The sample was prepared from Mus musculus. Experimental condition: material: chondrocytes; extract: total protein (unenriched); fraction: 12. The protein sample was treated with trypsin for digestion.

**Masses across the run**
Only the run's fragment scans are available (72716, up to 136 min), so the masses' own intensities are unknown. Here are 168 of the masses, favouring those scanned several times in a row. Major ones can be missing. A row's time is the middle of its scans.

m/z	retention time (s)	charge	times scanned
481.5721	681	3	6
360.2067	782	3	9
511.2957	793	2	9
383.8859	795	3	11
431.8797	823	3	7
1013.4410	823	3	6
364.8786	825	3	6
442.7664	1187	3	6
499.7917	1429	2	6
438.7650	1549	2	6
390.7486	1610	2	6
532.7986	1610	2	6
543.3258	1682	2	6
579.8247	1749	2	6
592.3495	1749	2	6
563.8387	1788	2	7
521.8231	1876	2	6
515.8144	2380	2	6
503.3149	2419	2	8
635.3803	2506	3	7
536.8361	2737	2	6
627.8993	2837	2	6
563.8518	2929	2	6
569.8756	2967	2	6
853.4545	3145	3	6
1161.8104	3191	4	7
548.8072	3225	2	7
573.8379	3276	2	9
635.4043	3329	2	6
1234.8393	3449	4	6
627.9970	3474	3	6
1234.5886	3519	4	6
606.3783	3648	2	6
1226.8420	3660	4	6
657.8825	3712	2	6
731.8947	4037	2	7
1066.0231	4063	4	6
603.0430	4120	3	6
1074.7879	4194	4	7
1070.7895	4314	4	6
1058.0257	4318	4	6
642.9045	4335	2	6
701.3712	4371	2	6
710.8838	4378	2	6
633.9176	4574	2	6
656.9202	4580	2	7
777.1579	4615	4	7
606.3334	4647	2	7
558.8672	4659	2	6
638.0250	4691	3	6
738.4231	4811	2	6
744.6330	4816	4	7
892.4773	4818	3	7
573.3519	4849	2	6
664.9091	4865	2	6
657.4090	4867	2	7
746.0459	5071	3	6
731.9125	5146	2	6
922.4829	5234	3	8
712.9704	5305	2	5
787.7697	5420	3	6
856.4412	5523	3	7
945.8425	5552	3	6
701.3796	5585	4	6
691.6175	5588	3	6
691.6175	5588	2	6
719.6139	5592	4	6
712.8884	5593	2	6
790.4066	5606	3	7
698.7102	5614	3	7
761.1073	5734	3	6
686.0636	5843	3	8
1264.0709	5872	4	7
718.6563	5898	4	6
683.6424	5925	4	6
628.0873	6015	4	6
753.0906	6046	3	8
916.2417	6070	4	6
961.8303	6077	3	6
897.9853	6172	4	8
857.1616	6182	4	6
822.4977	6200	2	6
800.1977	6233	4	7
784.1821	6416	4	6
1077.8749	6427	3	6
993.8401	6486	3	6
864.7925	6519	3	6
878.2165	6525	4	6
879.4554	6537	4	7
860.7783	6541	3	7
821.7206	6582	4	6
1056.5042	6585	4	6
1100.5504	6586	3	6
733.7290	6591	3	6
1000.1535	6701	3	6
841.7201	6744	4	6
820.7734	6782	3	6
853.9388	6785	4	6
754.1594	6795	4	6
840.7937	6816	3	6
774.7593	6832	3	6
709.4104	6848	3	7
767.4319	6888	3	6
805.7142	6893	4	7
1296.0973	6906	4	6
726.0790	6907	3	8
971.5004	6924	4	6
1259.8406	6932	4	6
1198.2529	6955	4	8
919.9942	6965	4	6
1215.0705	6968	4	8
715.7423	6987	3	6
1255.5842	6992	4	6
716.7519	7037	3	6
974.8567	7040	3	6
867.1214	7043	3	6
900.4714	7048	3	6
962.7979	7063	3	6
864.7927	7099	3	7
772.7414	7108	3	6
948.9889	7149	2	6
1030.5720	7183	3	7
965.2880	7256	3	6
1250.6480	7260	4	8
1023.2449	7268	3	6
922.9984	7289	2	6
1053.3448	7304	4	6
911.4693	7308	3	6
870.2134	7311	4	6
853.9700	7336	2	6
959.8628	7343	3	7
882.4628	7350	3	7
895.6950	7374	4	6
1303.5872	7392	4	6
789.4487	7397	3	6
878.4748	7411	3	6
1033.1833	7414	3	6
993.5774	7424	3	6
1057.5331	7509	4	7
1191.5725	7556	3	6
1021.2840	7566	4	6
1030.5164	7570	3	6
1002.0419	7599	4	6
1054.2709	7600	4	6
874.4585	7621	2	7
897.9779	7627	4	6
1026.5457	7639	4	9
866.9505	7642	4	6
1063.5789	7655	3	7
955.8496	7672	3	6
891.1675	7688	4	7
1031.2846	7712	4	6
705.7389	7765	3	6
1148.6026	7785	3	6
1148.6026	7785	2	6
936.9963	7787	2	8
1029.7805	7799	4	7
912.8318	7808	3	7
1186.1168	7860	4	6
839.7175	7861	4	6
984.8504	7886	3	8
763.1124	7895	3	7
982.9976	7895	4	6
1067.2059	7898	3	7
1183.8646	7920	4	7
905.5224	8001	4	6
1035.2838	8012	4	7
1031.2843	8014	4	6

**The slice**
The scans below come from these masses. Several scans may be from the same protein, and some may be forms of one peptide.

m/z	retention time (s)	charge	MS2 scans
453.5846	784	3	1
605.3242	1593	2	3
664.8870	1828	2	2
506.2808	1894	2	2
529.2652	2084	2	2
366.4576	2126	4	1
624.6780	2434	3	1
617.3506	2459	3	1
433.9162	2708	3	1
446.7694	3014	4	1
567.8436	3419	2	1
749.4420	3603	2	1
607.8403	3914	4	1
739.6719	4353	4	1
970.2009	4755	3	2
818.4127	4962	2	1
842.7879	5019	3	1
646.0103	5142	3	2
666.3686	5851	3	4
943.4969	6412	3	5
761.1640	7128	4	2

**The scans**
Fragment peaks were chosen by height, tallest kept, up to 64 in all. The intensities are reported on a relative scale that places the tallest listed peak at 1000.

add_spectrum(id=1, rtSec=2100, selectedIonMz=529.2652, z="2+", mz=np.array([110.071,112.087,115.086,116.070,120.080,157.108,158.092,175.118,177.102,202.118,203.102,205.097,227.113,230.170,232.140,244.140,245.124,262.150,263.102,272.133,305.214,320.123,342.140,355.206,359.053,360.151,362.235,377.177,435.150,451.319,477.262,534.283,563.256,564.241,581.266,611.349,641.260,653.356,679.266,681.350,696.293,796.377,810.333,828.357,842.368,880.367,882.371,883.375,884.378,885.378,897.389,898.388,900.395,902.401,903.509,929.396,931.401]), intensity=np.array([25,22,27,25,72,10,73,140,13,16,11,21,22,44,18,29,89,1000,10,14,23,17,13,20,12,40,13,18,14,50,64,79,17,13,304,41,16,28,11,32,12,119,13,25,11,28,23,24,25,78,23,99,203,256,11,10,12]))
Identified fragments: 112.087 (imm R-NH3), 120.080 (imm F), 157.108 (y1-H2O), 158.092 (y1-NH3), 175.118 (y1), 177.102 (int(GF-CO)), 205.097 (int(GF)), 244.140 (y2-H2O), 245.124 (y2-NH3), 262.150 (y2), 263.102 (int(FD)), 305.214 (intact tag), 320.123 (int(DGF)), 360.151 (y3-NH3), 362.235 (b1), 377.177 (y3), 435.150 (int(DGFD)), 477.262 (b2), 534.283 (b3), 563.256 (y5-H2O), 564.241 (y5-NH3), 581.266 (y5), 653.356 (a4), 679.266 (y6-NH3), 681.350 (b4), 696.293 (y6), 796.377 (b5)
Top candidate: [TMTpro]-GDGFDSR
Confidence in the match: 99%
Alternative assignments: nothing close

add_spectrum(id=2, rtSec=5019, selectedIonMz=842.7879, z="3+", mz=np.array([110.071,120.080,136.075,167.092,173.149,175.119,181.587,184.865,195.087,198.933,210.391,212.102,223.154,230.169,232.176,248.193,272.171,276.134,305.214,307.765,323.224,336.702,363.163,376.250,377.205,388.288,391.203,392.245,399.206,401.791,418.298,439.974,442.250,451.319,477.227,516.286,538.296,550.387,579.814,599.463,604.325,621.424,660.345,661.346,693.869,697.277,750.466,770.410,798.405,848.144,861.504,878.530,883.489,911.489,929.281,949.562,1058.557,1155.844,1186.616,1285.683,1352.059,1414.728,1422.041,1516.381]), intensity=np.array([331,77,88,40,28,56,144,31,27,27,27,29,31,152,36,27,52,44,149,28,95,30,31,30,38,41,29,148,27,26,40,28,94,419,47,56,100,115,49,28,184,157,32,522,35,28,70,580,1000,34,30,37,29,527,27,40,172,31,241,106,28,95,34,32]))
Identified fragments: 110.071 (imm H), 120.080 (imm F), 136.075 (imm Y), 167.092 (int(GH-CO)), 195.087 (int(GH)), 276.134 (int(FQ)), 305.214 (intact tag), 363.163 (int(YAQ)), 392.245 (b1), 451.319 (y1), 550.387 (y2), 604.325 (b3), 621.424 (y3), 661.346 (b4), 750.466 (y4), 770.410 (a5), 798.405 (b5), 861.504 (y5-NH3), 878.530 (y5), 883.489 (a6), 911.489 (b6), 949.562 (y6), 1058.557 (b7), 1186.616 (b8), 1285.683 (b9), 1414.728 (b10)
Top candidate: [TMTpro]-SPDGHLFQVEYAQEAVK[TMTpro]
Confidence in the match: 99%
Alternative assignments: nothing close

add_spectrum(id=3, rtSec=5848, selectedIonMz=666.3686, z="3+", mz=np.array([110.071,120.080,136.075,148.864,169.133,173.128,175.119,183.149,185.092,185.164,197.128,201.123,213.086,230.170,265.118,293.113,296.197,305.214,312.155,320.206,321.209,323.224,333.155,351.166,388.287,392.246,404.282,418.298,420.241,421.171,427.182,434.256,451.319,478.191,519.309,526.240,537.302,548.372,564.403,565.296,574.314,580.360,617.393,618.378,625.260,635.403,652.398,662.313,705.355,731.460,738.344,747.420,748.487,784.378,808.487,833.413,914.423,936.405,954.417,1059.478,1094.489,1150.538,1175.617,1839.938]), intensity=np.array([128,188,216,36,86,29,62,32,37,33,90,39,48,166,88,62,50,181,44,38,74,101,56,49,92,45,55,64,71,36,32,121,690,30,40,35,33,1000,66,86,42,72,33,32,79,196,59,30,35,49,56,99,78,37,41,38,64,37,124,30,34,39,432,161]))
Identified fragments: 120.080 (imm F), 136.075 (imm Y), 169.133 (int(PV-CO)), 173.128 (int(LS-CO)), 185.092 (int(SP)), 197.128 (int(PV)), 201.123 (int(LS)), 213.086 (int(DP)), 265.118 (a2), 293.113 (b2), 296.197 (int(PVV)), 305.214 (intact tag), 312.155 (int(DPV)), 333.155 (int(QGF)), 421.171 (b3), 451.319 (y1), 478.191 (b4), 548.372 (y2), 617.393 (y3-H2O), 618.378 (y3-NH3), 625.260 (b5), 635.403 (y3), 731.460 (y4-NH3), 738.344 (b6), 748.487 (y4), 936.405 (b8-H2O), 954.417 (b8), 1150.538 (b10)
Top candidate: YEQGFITDPVVLSPK[TMTpro]
Confidence in the match: 99%
Alternative assignments: nothing close

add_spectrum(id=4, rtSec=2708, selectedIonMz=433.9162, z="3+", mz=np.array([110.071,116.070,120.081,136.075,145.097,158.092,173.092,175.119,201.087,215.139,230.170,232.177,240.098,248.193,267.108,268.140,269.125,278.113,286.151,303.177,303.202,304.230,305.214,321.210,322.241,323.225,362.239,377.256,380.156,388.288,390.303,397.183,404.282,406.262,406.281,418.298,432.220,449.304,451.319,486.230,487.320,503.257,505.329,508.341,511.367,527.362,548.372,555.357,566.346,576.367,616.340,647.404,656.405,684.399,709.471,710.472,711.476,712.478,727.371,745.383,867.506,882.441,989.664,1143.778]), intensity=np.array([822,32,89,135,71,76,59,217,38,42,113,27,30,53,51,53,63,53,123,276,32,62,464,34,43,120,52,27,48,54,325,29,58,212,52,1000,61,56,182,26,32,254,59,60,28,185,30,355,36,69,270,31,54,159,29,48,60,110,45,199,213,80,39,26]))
Identified fragments: 110.071 (imm H), 158.092 (y1-NH3), 173.092 (int(AE-CO)), 175.119 (y1), 201.087 (int(AE)), 267.108 (int(HE)), 286.151 (y2-NH3), 303.177 (y2), 305.214 (intact tag), 390.303 (a1), 418.298 (b1), 432.220 (y3), 486.230 (y4-NH3), 503.257 (y4), 527.362 (a2), 555.357 (b2), 616.340 (y5), 656.405 (a3), 684.399 (b3), 727.371 (y6-H2O), 745.383 (y6), 882.441 (y7)
Top candidate: [TMTpro]-LHELAEQR
Confidence in the match: 99%
Alternative assignments: nothing close

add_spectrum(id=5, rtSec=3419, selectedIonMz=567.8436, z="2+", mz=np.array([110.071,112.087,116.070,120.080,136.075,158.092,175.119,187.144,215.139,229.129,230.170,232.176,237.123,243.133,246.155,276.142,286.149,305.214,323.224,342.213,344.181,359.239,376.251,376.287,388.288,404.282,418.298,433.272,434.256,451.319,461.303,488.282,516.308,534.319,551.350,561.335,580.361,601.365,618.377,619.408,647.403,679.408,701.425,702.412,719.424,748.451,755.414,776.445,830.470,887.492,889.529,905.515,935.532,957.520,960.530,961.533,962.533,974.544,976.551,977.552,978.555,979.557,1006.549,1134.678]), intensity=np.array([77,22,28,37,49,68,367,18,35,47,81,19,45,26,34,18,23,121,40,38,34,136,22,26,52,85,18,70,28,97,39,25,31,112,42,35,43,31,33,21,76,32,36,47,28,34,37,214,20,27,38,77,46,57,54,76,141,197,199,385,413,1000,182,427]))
Identified fragments: 112.087 (imm R-NH3), 158.092 (y1-NH3), 175.119 (y1), 229.129 (y2-NH3), 246.155 (y2), 305.214 (intact tag), 342.213 (y3-NH3), 344.181 (int(TLE)), 359.239 (y3), 433.272 (b1), 488.282 (y4), 516.308 (b2-H2O), 534.319 (b2), 601.365 (y5), 619.408 (a3), 647.403 (b3), 702.412 (y6), 748.451 (a4), 776.445 (b4), 889.529 (b5), 1134.678 (p)
Top candidate: [TMTpro]-QTLELAR
Confidence in the match: 60%
Alternative assignments: [TMTpro]-QTLEIAR (40%)

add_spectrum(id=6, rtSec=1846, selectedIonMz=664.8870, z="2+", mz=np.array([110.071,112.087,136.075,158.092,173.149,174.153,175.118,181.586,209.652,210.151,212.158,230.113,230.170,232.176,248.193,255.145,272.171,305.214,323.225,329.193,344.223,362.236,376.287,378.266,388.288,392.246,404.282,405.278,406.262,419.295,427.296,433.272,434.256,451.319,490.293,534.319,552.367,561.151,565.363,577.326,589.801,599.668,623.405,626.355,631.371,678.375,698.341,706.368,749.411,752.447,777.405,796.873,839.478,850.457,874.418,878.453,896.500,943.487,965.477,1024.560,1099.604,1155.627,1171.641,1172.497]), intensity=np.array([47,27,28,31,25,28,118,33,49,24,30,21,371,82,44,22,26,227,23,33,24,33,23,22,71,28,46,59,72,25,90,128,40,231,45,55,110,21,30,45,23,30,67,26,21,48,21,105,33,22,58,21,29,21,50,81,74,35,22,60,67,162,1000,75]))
Identified fragments: 305.214 (intact tag), 405.278 (a1), 433.272 (b1), 451.319 (y1), 490.293 (b2), 552.367 (y2), 577.326 (b3), 623.405 (y3), 678.375 (a4), 706.368 (b4), 749.411 (a5), 752.447 (y4), 777.405 (b5), 839.478 (y5), 850.457 (a6), 878.453 (b6), 896.500 (y6)
Top candidate: [TMTpro]-QGSEATK[TMTpro]
Confidence in the match: 99%
Alternative assignments: nothing close

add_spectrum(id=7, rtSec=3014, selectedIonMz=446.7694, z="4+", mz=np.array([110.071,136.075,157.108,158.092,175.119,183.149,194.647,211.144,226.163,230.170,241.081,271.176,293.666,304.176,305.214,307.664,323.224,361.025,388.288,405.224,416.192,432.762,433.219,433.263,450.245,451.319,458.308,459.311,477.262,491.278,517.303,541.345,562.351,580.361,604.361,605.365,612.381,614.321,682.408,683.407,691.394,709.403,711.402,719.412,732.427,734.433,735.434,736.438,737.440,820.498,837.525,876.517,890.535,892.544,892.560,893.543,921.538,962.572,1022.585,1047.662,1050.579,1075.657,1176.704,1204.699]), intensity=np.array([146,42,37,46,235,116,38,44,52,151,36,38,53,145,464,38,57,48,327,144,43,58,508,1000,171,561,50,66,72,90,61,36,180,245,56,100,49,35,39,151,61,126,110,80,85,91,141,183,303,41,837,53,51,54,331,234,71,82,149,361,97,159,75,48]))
Identified fragments: 226.163 (y1++), 304.176 (b2), 305.214 (intact tag), 405.224 (a3), 416.192 (b3-NH3), 433.219 (b3), 433.263 (b4++), 451.319 (y1), 562.351 (y2-H2O), 580.361 (y2), 691.394 (y3-H2O), 709.403 (y3), 732.427 (y7-NH3++), 962.572 (b5), 1047.662 (a6), 1075.657 (b6), 1176.704 (a7), 1204.699 (b7)
Top candidate: RFEK[TMTpro]PLEEK[TMTpro]
Confidence in the match: 99%
Alternative assignments: nothing close

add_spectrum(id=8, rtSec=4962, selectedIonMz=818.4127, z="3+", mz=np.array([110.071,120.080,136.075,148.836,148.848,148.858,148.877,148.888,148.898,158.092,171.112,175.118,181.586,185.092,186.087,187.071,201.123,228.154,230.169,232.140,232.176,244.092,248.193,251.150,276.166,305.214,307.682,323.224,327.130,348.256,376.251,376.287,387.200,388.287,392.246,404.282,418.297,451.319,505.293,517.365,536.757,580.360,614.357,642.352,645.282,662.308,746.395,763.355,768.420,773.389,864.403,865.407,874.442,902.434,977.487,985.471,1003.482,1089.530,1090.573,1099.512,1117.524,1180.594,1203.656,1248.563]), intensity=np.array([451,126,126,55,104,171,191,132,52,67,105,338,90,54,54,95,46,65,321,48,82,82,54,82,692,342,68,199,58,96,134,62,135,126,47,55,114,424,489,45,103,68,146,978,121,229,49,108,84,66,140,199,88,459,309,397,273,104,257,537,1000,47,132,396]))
Identified fragments: 110.071 (imm H), 158.092 (y1-NH3), 175.118 (y1), 185.092 (int(PS)), 276.166 (y2), 305.214 (intact tag), 348.256 (a1), 376.251 (b1), 387.200 (b4++), 505.293 (b2), 614.357 (a3), 642.352 (b3), 645.282 (y6-NH3), 662.308 (y6), 763.355 (y7), 773.389 (b4), 864.403 (y8), 865.407 (y8 isotope), 874.442 (a5), 902.434 (b5), 977.487 (y9), 985.471 (b6-H2O), 1003.482 (b6), 1089.530 (a7), 1090.573 (y10), 1099.512 (b7-H2O), 1117.524 (b7), 1203.656 (y11), 1248.563 (b8)
Top candidate: [TMTpro]-AEHMETNMLILTTPSSDTR at M+2
Confidence in the match: 99%
Alternative assignments: nothing close

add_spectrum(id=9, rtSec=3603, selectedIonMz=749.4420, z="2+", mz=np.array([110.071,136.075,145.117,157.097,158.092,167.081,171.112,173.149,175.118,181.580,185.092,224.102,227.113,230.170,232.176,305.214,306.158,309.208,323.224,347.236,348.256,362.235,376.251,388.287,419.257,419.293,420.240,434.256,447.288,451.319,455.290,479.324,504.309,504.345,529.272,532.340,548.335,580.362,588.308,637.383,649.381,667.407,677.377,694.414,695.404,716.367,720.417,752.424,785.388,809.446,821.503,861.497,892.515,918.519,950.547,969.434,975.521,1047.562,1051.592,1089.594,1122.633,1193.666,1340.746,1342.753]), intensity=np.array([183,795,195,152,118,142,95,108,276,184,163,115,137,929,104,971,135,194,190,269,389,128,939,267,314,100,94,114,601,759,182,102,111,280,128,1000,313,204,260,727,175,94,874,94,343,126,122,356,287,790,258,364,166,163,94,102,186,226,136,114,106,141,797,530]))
Identified fragments: 305.214 (intact tag), 348.256 (a1), 376.251 (b1), 419.293 (a2), 447.288 (b2), 451.319 (y1), 548.335 (b3), 580.362 (y2), 637.383 (y3), 649.381 (a4), 677.377 (b4), 821.503 (y5), 861.497 (b6), 918.519 (b7), 950.547 (y6), 1047.562 (b8), 1051.592 (y7), 1122.633 (y8)
Top candidate: [TMTpro]-AATEALGEK[TMTpro]
Confidence in the match: 99%
Alternative assignments: nothing close

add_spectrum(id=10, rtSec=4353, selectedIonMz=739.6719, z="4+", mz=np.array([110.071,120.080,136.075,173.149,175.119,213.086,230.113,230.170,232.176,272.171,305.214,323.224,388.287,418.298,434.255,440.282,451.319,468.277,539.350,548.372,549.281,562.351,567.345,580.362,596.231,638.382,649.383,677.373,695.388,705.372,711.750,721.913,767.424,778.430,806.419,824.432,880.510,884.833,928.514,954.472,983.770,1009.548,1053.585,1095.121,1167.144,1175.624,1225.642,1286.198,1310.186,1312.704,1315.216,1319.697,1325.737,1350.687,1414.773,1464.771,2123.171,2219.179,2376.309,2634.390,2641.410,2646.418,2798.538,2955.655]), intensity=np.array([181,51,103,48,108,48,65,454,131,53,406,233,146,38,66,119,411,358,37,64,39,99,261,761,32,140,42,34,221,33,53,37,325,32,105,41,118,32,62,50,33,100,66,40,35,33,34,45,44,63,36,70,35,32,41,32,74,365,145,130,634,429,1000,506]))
Identified fragments: 136.075 (imm Y), 305.214 (intact tag), 440.282 (a1), 451.319 (y1), 468.277 (b1), 539.350 (a2), 562.351 (y2-H2O), 567.345 (b2), 580.362 (y2), 638.382 (b3), 677.373 (y3-H2O), 695.388 (y3), 767.424 (b4), 806.419 (y4-H2O), 824.432 (y4), 880.510 (b5), 1009.548 (b6), 1095.121 (y10++), 2376.309 (b12), 2955.655 (p)
Top candidate: [TMTpro]-YVAEIEK[TMTpro]EK[TMTpro]EEN[Deamidated]EK[TMTpro]
Confidence in the match: 99%
Alternative assignments: nothing close

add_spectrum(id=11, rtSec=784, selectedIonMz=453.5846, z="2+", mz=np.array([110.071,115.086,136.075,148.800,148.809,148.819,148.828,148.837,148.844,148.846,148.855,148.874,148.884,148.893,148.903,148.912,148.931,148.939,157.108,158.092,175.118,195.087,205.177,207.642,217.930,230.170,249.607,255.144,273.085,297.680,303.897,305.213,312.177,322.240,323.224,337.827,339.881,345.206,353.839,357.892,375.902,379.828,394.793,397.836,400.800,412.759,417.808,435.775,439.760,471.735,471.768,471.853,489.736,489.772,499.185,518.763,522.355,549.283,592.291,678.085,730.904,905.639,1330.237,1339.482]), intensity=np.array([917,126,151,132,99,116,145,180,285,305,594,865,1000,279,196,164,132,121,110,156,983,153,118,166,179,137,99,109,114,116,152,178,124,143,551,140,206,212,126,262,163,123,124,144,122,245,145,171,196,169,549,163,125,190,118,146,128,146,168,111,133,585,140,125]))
Identified fragments: no assignments
Top candidate: not identified

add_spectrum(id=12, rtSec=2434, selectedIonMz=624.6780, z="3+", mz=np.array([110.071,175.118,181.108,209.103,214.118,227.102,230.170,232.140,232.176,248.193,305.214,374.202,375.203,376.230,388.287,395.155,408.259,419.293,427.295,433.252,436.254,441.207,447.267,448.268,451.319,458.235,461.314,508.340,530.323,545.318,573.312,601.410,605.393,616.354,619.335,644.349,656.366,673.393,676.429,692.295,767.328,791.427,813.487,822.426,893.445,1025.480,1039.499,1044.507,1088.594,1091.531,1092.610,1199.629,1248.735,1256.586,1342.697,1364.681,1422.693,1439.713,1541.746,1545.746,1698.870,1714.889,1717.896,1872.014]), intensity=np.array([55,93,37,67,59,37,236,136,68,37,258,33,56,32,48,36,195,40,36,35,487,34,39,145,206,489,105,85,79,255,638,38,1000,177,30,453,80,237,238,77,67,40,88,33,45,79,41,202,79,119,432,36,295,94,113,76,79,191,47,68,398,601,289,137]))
Identified fragments: no assignments
Top candidate: no reliable match

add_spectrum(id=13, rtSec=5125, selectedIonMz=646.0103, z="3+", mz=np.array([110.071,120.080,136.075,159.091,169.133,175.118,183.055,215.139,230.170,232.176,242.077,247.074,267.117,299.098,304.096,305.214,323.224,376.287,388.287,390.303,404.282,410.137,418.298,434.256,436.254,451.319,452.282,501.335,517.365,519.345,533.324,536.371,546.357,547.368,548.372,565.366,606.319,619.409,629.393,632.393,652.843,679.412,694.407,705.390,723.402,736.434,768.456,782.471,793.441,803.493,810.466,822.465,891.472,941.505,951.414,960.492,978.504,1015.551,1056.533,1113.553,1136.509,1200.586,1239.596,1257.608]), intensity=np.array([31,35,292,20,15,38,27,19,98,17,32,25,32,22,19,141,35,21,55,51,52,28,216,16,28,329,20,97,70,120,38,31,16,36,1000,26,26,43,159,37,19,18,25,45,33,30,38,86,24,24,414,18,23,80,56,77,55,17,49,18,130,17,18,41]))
Identified fragments: 136.075 (imm Y), 247.074 (int(MD)), 304.096 (int(MDG)), 305.214 (intact tag), 390.303 (a1), 410.137 (int(YMD)), 418.298 (b1), 451.319 (y1), 501.335 (b2-H2O), 519.345 (b2), 548.372 (y2), 619.409 (a3), 629.393 (b3-H2O), 679.412 (y3), 736.434 (y4), 782.471 (a4), 793.441 (b4-NH3), 810.466 (b4), 941.505 (b5), 1056.533 (b6), 1113.553 (b7), 1200.586 (b8), 1239.596 (b9-H2O), 1257.608 (b9)
Top candidate: [TMTpro]-LTQYMDGSGMPK[TMTpro]
Confidence in the match: 99%
Alternative assignments: nothing close

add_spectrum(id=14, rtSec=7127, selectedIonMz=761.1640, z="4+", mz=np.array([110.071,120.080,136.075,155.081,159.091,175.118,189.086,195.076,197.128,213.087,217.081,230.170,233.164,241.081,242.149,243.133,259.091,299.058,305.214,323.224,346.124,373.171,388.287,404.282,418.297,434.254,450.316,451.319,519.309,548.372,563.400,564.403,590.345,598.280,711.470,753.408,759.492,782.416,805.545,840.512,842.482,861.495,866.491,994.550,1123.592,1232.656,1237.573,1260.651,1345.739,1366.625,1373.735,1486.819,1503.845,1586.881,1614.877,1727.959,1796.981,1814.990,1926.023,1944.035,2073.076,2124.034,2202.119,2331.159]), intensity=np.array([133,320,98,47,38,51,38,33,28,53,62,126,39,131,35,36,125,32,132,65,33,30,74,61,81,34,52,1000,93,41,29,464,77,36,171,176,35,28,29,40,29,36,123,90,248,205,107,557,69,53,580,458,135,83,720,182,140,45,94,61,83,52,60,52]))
Identified fragments: 110.071 (imm H), 120.080 (imm F), 136.075 (imm Y), 189.086 (int(SE-CO)), 217.081 (int(SE)), 241.081 (int(EE-H2O)), 242.149 (int(IQ)), 259.091 (int(EE)), 305.214 (intact tag), 346.124 (int(SEE)), 404.282 (b1), 451.319 (y1), 519.309 (b2), 564.403 (y2), 590.345 (b3), 711.470 (y3), 753.408 (b4), 840.512 (y4), 866.491 (b5), 994.550 (b6), 1123.592 (b7), 1232.656 (a8), 1260.651 (b8), 1345.739 (a9), 1373.735 (b9), 1486.819 (b10), 1586.881 (a11), 1614.877 (b11), 1727.959 (b12), 1796.981 (b13-H2O), 1814.990 (b13), 1926.023 (b14-H2O), 1944.035 (b14), 2073.076 (b15), 2202.119 (b16), 2331.159 (b17)
Top candidate: [TMTpro]-VDAYIQEHLLQISEEEEFLK[TMTpro]
Confidence in the match: 99%
Alternative assignments: nothing close

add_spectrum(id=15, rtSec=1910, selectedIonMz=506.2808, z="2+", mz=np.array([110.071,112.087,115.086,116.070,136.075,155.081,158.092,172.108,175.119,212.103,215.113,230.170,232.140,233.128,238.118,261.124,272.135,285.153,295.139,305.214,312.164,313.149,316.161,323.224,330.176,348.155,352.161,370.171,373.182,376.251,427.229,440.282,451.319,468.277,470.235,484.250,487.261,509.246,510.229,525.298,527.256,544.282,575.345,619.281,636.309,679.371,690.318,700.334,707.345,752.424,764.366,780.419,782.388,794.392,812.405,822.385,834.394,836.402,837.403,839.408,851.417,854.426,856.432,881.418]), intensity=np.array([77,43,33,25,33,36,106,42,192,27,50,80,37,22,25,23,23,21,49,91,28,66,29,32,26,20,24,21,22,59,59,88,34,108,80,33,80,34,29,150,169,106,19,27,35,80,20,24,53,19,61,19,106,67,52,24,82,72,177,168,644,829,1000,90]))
Identified fragments: 112.087 (imm R-NH3), 136.075 (imm Y), 158.092 (y1-NH3), 175.119 (y1), 212.103 (int(GPG)), 215.113 (y2-NH3), 232.140 (y2), 305.214 (intact tag), 313.149 (int(GPGT)), 316.161 (y3-NH3), 373.182 (y4-NH3), 440.282 (a1), 468.277 (b1), 470.235 (y5-NH3), 487.261 (y5), 525.298 (b2), 527.256 (y6-NH3), 544.282 (y6), 679.371 (b4), 752.424 (a5), 780.419 (b5)
Top candidate: [TMTpro]-YGPGTGR
Confidence in the match: 95%
Alternative assignments: nothing close

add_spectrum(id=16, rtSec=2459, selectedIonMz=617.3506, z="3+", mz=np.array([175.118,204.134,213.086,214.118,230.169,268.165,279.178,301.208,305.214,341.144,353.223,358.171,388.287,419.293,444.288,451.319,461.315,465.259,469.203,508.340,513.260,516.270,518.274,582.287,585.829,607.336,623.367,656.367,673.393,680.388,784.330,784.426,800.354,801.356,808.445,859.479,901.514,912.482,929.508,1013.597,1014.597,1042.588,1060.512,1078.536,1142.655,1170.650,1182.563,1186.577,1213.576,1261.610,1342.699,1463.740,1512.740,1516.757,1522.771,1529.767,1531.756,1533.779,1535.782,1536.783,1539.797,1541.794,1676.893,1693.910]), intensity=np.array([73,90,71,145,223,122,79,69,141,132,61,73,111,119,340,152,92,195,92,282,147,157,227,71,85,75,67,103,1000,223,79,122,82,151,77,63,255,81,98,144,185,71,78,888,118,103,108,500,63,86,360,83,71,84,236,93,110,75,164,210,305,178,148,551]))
Identified fragments: 305.214 (intact tag), 341.144 (int(PDQ)), 451.319 (y1), 461.315 (b1), 465.259 (b5++), 469.203 (int(PDQQ)), 508.340 (y2), 582.287 (int(PDQQL)), 585.829 (b7++), 623.367 (y3), 656.367 (b3-NH3), 673.393 (b3), 680.388 (y4), 784.426 (b4-NH3), 808.445 (y5), 901.514 (a5), 912.482 (b5-NH3), 929.508 (b5), 1014.597 (a6), 1042.588 (b6), 1142.655 (a7), 1170.650 (b7), 1342.699 (b9)
Top candidate: [TMTpro]-RPDQQLQGDGK[TMTpro]
Confidence in the match: 99%
Alternative assignments: nothing close

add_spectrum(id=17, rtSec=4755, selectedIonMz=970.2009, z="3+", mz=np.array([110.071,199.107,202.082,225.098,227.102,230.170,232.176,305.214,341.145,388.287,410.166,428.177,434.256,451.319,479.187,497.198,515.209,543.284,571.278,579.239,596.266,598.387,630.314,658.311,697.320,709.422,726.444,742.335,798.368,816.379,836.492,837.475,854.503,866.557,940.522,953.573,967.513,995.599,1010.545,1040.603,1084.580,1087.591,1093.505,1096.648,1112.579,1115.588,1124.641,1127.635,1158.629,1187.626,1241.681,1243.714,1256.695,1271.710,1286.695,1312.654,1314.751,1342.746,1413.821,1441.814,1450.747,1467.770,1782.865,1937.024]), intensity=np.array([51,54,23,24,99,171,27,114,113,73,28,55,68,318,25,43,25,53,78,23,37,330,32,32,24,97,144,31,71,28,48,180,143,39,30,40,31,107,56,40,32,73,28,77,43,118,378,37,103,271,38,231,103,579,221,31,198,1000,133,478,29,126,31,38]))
Identified fragments: 199.107 (int(PE-CO)), 202.082 (int(NS)), 227.102 (int(PE)), 305.214 (intact tag), 341.145 (int(PEN)), 428.177 (int(PENS)), 434.256 (b1), 451.319 (y1), 515.209 (int(PENSS)), 598.387 (y2), 709.422 (y3-NH3), 726.444 (y3), 836.492 (y4-H2O), 837.475 (y4-NH3), 854.503 (y4), 866.557 (b2), 953.573 (y5), 995.599 (b3), 1040.603 (y6), 1096.648 (a4), 1124.641 (b4), 1127.635 (y7), 1241.681 (y8), 1243.714 (a5), 1271.710 (b5), 1314.751 (a6), 1342.746 (b6), 1413.821 (a7), 1441.814 (b7), 1450.747 (y10-NH3), 1467.770 (y10)
Top candidate: [TMTpro]-EK[TMTpro]EEFAVPENSSVQQFK[TMTpro]
Confidence in the match: 99%
Alternative assignments: nothing close

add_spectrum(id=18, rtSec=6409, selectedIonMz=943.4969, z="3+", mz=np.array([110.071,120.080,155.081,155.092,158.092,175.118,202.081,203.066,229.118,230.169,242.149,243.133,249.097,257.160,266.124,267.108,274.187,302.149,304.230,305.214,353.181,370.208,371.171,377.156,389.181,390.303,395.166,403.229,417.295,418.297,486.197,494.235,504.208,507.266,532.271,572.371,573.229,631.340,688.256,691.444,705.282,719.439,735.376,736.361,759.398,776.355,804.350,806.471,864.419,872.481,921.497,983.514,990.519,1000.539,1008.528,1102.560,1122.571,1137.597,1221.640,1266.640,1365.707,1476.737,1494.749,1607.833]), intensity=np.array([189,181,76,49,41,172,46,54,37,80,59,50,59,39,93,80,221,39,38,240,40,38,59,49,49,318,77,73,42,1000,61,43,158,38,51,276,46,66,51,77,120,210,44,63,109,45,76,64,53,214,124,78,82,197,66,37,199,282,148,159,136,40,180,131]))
Identified fragments: 110.071 (imm H), 120.080 (imm F), 155.081 (int(PG)), 158.092 (y1-NH3), 175.118 (y1), 202.081 (int(SN)), 203.066 (int(SD)), 229.118 (int(EV)), 242.149 (int(QL)), 243.133 (int(IE)), 249.097 (int(EH-H2O)), 257.160 (y2-NH3), 266.124 (int(HQ)), 267.108 (int(EH)), 274.187 (y2), 302.149 (int(PGF)), 305.214 (intact tag), 370.208 (int(QLQ)), 377.156 (int(EHQ-H2O)), 389.181 (int(PGFS)), 390.303 (a1), 395.166 (int(EHQ)), 403.229 (y3), 418.297 (b1), 494.235 (int(VEHQ)), 504.208 (int(PGFSD)), 507.266 (int(HQLQ)), 532.271 (y4), 572.371 (b3), 631.340 (y5), 691.444 (a4), 719.439 (b4), 759.398 (y6), 806.471 (b5), 872.481 (y7), 921.497 (b6), 983.514 (y8-NH3), 990.519 (b7-H2O), 1000.539 (y8), 1008.528 (b7), 1122.571 (b8), 1137.597 (y9), 1221.640 (b9), 1266.640 (y10), 1365.707 (y11), 1476.737 (y12-H2O), 1494.749 (y12), 1607.833 (y13)
Top candidate: [TMTpro]-LPGFSDSNVIEVEHQLQVEEVR
Confidence in the match: 99%
Alternative assignments: nothing close

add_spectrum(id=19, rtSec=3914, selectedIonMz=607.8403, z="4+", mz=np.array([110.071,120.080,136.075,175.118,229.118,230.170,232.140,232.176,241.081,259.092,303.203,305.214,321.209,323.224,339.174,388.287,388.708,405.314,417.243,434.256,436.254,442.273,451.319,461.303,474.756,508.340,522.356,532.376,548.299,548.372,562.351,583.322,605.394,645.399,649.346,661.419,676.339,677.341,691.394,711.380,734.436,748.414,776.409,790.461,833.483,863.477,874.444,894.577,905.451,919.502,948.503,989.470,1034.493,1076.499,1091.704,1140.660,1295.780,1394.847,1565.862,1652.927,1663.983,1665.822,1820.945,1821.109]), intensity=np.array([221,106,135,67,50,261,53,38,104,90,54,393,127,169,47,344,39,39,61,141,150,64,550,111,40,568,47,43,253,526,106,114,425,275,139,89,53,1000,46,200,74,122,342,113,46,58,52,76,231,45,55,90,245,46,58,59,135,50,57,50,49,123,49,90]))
Identified fragments: 229.118 (int(EV)), 241.081 (int(EE-H2O)), 259.092 (int(EE)), 303.203 (y3++), 305.214 (intact tag), 434.256 (b1), 451.319 (y1), 532.376 (int(VK[TMTpro])), 548.299 (b2), 548.372 (y2), 562.351 (int(K[TMTpro]E)), 605.394 (y3), 649.346 (a3), 661.419 (int(EVK[TMTpro])), 677.341 (b3), 691.394 (int(K[TMTpro]EE)), 734.436 (y4), 748.414 (a4), 776.409 (b4), 790.461 (int(EEVK[TMTpro])), 863.477 (y5), 905.451 (b5), 1034.493 (b6), 1295.780 (y6), 1394.847 (y7), 1565.862 (b8), 1652.927 (y9)
Top candidate: [TMTpro]-ENEVEEVK[TMTpro]EEGPK[TMTpro]
Confidence in the match: 99%
Alternative assignments: nothing close

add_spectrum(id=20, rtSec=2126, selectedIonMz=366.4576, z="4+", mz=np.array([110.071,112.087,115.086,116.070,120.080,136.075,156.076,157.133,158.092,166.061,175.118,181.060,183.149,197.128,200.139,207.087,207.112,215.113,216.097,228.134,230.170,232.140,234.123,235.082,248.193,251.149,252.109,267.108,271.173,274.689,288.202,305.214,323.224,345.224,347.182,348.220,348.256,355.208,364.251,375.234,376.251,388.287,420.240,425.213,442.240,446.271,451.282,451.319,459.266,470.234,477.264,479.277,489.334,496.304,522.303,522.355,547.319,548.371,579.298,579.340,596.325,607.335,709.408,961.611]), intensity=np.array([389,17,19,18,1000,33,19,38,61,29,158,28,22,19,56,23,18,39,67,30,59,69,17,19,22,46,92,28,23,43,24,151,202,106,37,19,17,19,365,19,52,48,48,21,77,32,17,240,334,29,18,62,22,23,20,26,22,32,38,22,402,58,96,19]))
Identified fragments: 110.071 (imm H), 112.087 (imm R-NH3), 120.080 (imm F), 158.092 (y1-NH3), 175.118 (y1), 200.139 (int(NL-CO)), 215.113 (y2-NH3), 216.097 (int(SQ)), 228.134 (int(NL)), 232.140 (y2), 251.149 (int(IH)), 252.109 (int(HN)), 305.214 (intact tag), 345.224 (y3), 355.208 (y6++), 442.240 (y4-NH3), 459.266 (y4), 579.298 (y5-NH3), 596.325 (y5), 607.335 (b8-H2O++), 709.408 (y6)
Top candidate: [TMTpro]-FSSQIHNLGR
Confidence in the match: 99%
Alternative assignments: nothing close

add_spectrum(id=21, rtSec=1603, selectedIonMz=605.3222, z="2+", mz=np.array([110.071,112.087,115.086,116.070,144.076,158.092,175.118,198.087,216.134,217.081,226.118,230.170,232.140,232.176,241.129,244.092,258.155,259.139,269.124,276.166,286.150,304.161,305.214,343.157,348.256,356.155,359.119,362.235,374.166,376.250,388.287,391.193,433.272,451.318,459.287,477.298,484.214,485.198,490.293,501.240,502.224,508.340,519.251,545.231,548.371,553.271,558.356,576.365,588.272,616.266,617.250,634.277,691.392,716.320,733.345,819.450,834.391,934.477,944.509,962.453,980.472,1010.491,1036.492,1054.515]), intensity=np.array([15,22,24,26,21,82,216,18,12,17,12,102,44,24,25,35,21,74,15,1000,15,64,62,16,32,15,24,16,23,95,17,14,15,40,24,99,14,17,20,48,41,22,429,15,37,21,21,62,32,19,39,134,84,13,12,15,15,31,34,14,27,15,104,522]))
Identified fragments: no assignments
Top candidate: unidentified

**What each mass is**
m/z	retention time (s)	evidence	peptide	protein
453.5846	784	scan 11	unknown	-
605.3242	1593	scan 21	unknown	-
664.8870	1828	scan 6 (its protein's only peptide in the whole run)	[TMTpro]-QGSEATK[TMTpro]	Uhrf2 (rests on one peptide)
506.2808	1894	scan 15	[TMTpro]-YGPGTGR	Loxl3
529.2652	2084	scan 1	[TMTpro]-GDGFDSR	Serbp1
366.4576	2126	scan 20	[TMTpro]-FSSQIHNLGR	Loxl3
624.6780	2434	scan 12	unknown	-
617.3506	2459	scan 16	[TMTpro]-RPDQQLQGDGK[TMTpro]	Serbp1
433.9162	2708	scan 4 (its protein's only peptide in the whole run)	[TMTpro]-LHELAEQR	Gpatch8 (rests on one peptide)
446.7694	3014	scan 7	RFEK[TMTpro]PLEEK[TMTpro]	Serbp1
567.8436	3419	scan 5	[TMTpro]-QTLELAR (I or L uncertain)	Ubqln1 (or a close relative)
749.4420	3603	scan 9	[TMTpro]-AATEALGEK[TMTpro]	Mprip
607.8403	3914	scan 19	[TMTpro]-ENEVEEVK[TMTpro]EEGPK[TMTpro]	Serbp1
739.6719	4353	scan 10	[TMTpro]-YVAEIEK[TMTpro]EK[TMTpro]EEN[Deamidated]EK[TMTpro]	Psma7
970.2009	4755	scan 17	[TMTpro]-EK[TMTpro]EEFAVPENSSVQQFK[TMTpro]	Ubqln1
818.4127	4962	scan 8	[TMTpro]-AEHMETNMLILTTPSSDTR at M+2	Mprip
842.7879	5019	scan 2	[TMTpro]-SPDGHLFQVEYAQEAVK[TMTpro]	Psma7 (or a close relative)
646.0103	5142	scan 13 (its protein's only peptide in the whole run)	[TMTpro]-LTQYMDGSGMPK[TMTpro]	Camk2d (rests on one peptide)
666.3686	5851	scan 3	YEQGFITDPVVLSPK[TMTpro]	Impdh2
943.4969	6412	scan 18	[TMTpro]-LPGFSDSNVIEVEHQLQVEEVR	Loxl3
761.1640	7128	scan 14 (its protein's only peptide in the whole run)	[TMTpro]-VDAYIQEHLLQISEEEEFLK[TMTpro]	Ivns1abp (rests on one peptide)

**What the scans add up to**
- Scans 1, 7, 16 and 19: 4 peptides of SERPINE1 mRNA-binding protein 1 (Serbp1, Q9CY58). These scans cover residues 112-122, 137-145, 182-188 and 273-285 of its 407 residues.
- Scans 2 and 10: 2 peptides of Proteasome subunit alpha type-7 (Psma7, Q9Z2U0). These scans cover residues 11-27 and 228-241 of its 248 residues. 1 of the peptides could also come from a close relative.
- Scans 5 and 17: 2 peptides of Ubiquilin-1 (Ubqln1, Q8R317). These scans cover residues 37-53 and 228-234 of its 582 residues. 1 of the peptides could also come from a close relative.
- Scans 8 and 9: 2 peptides of Myosin phosphatase Rho-interacting protein (Mprip, P97434). These scans cover residues 315-333 and 967-975 of its 1024 residues.
- Scans 15, 18 and 20: 3 peptides of Lysyl oxidase homolog 3 (Loxl3, Q9Z175). These scans cover residues 101-107, 150-171 and 581-590 of its 754 residues.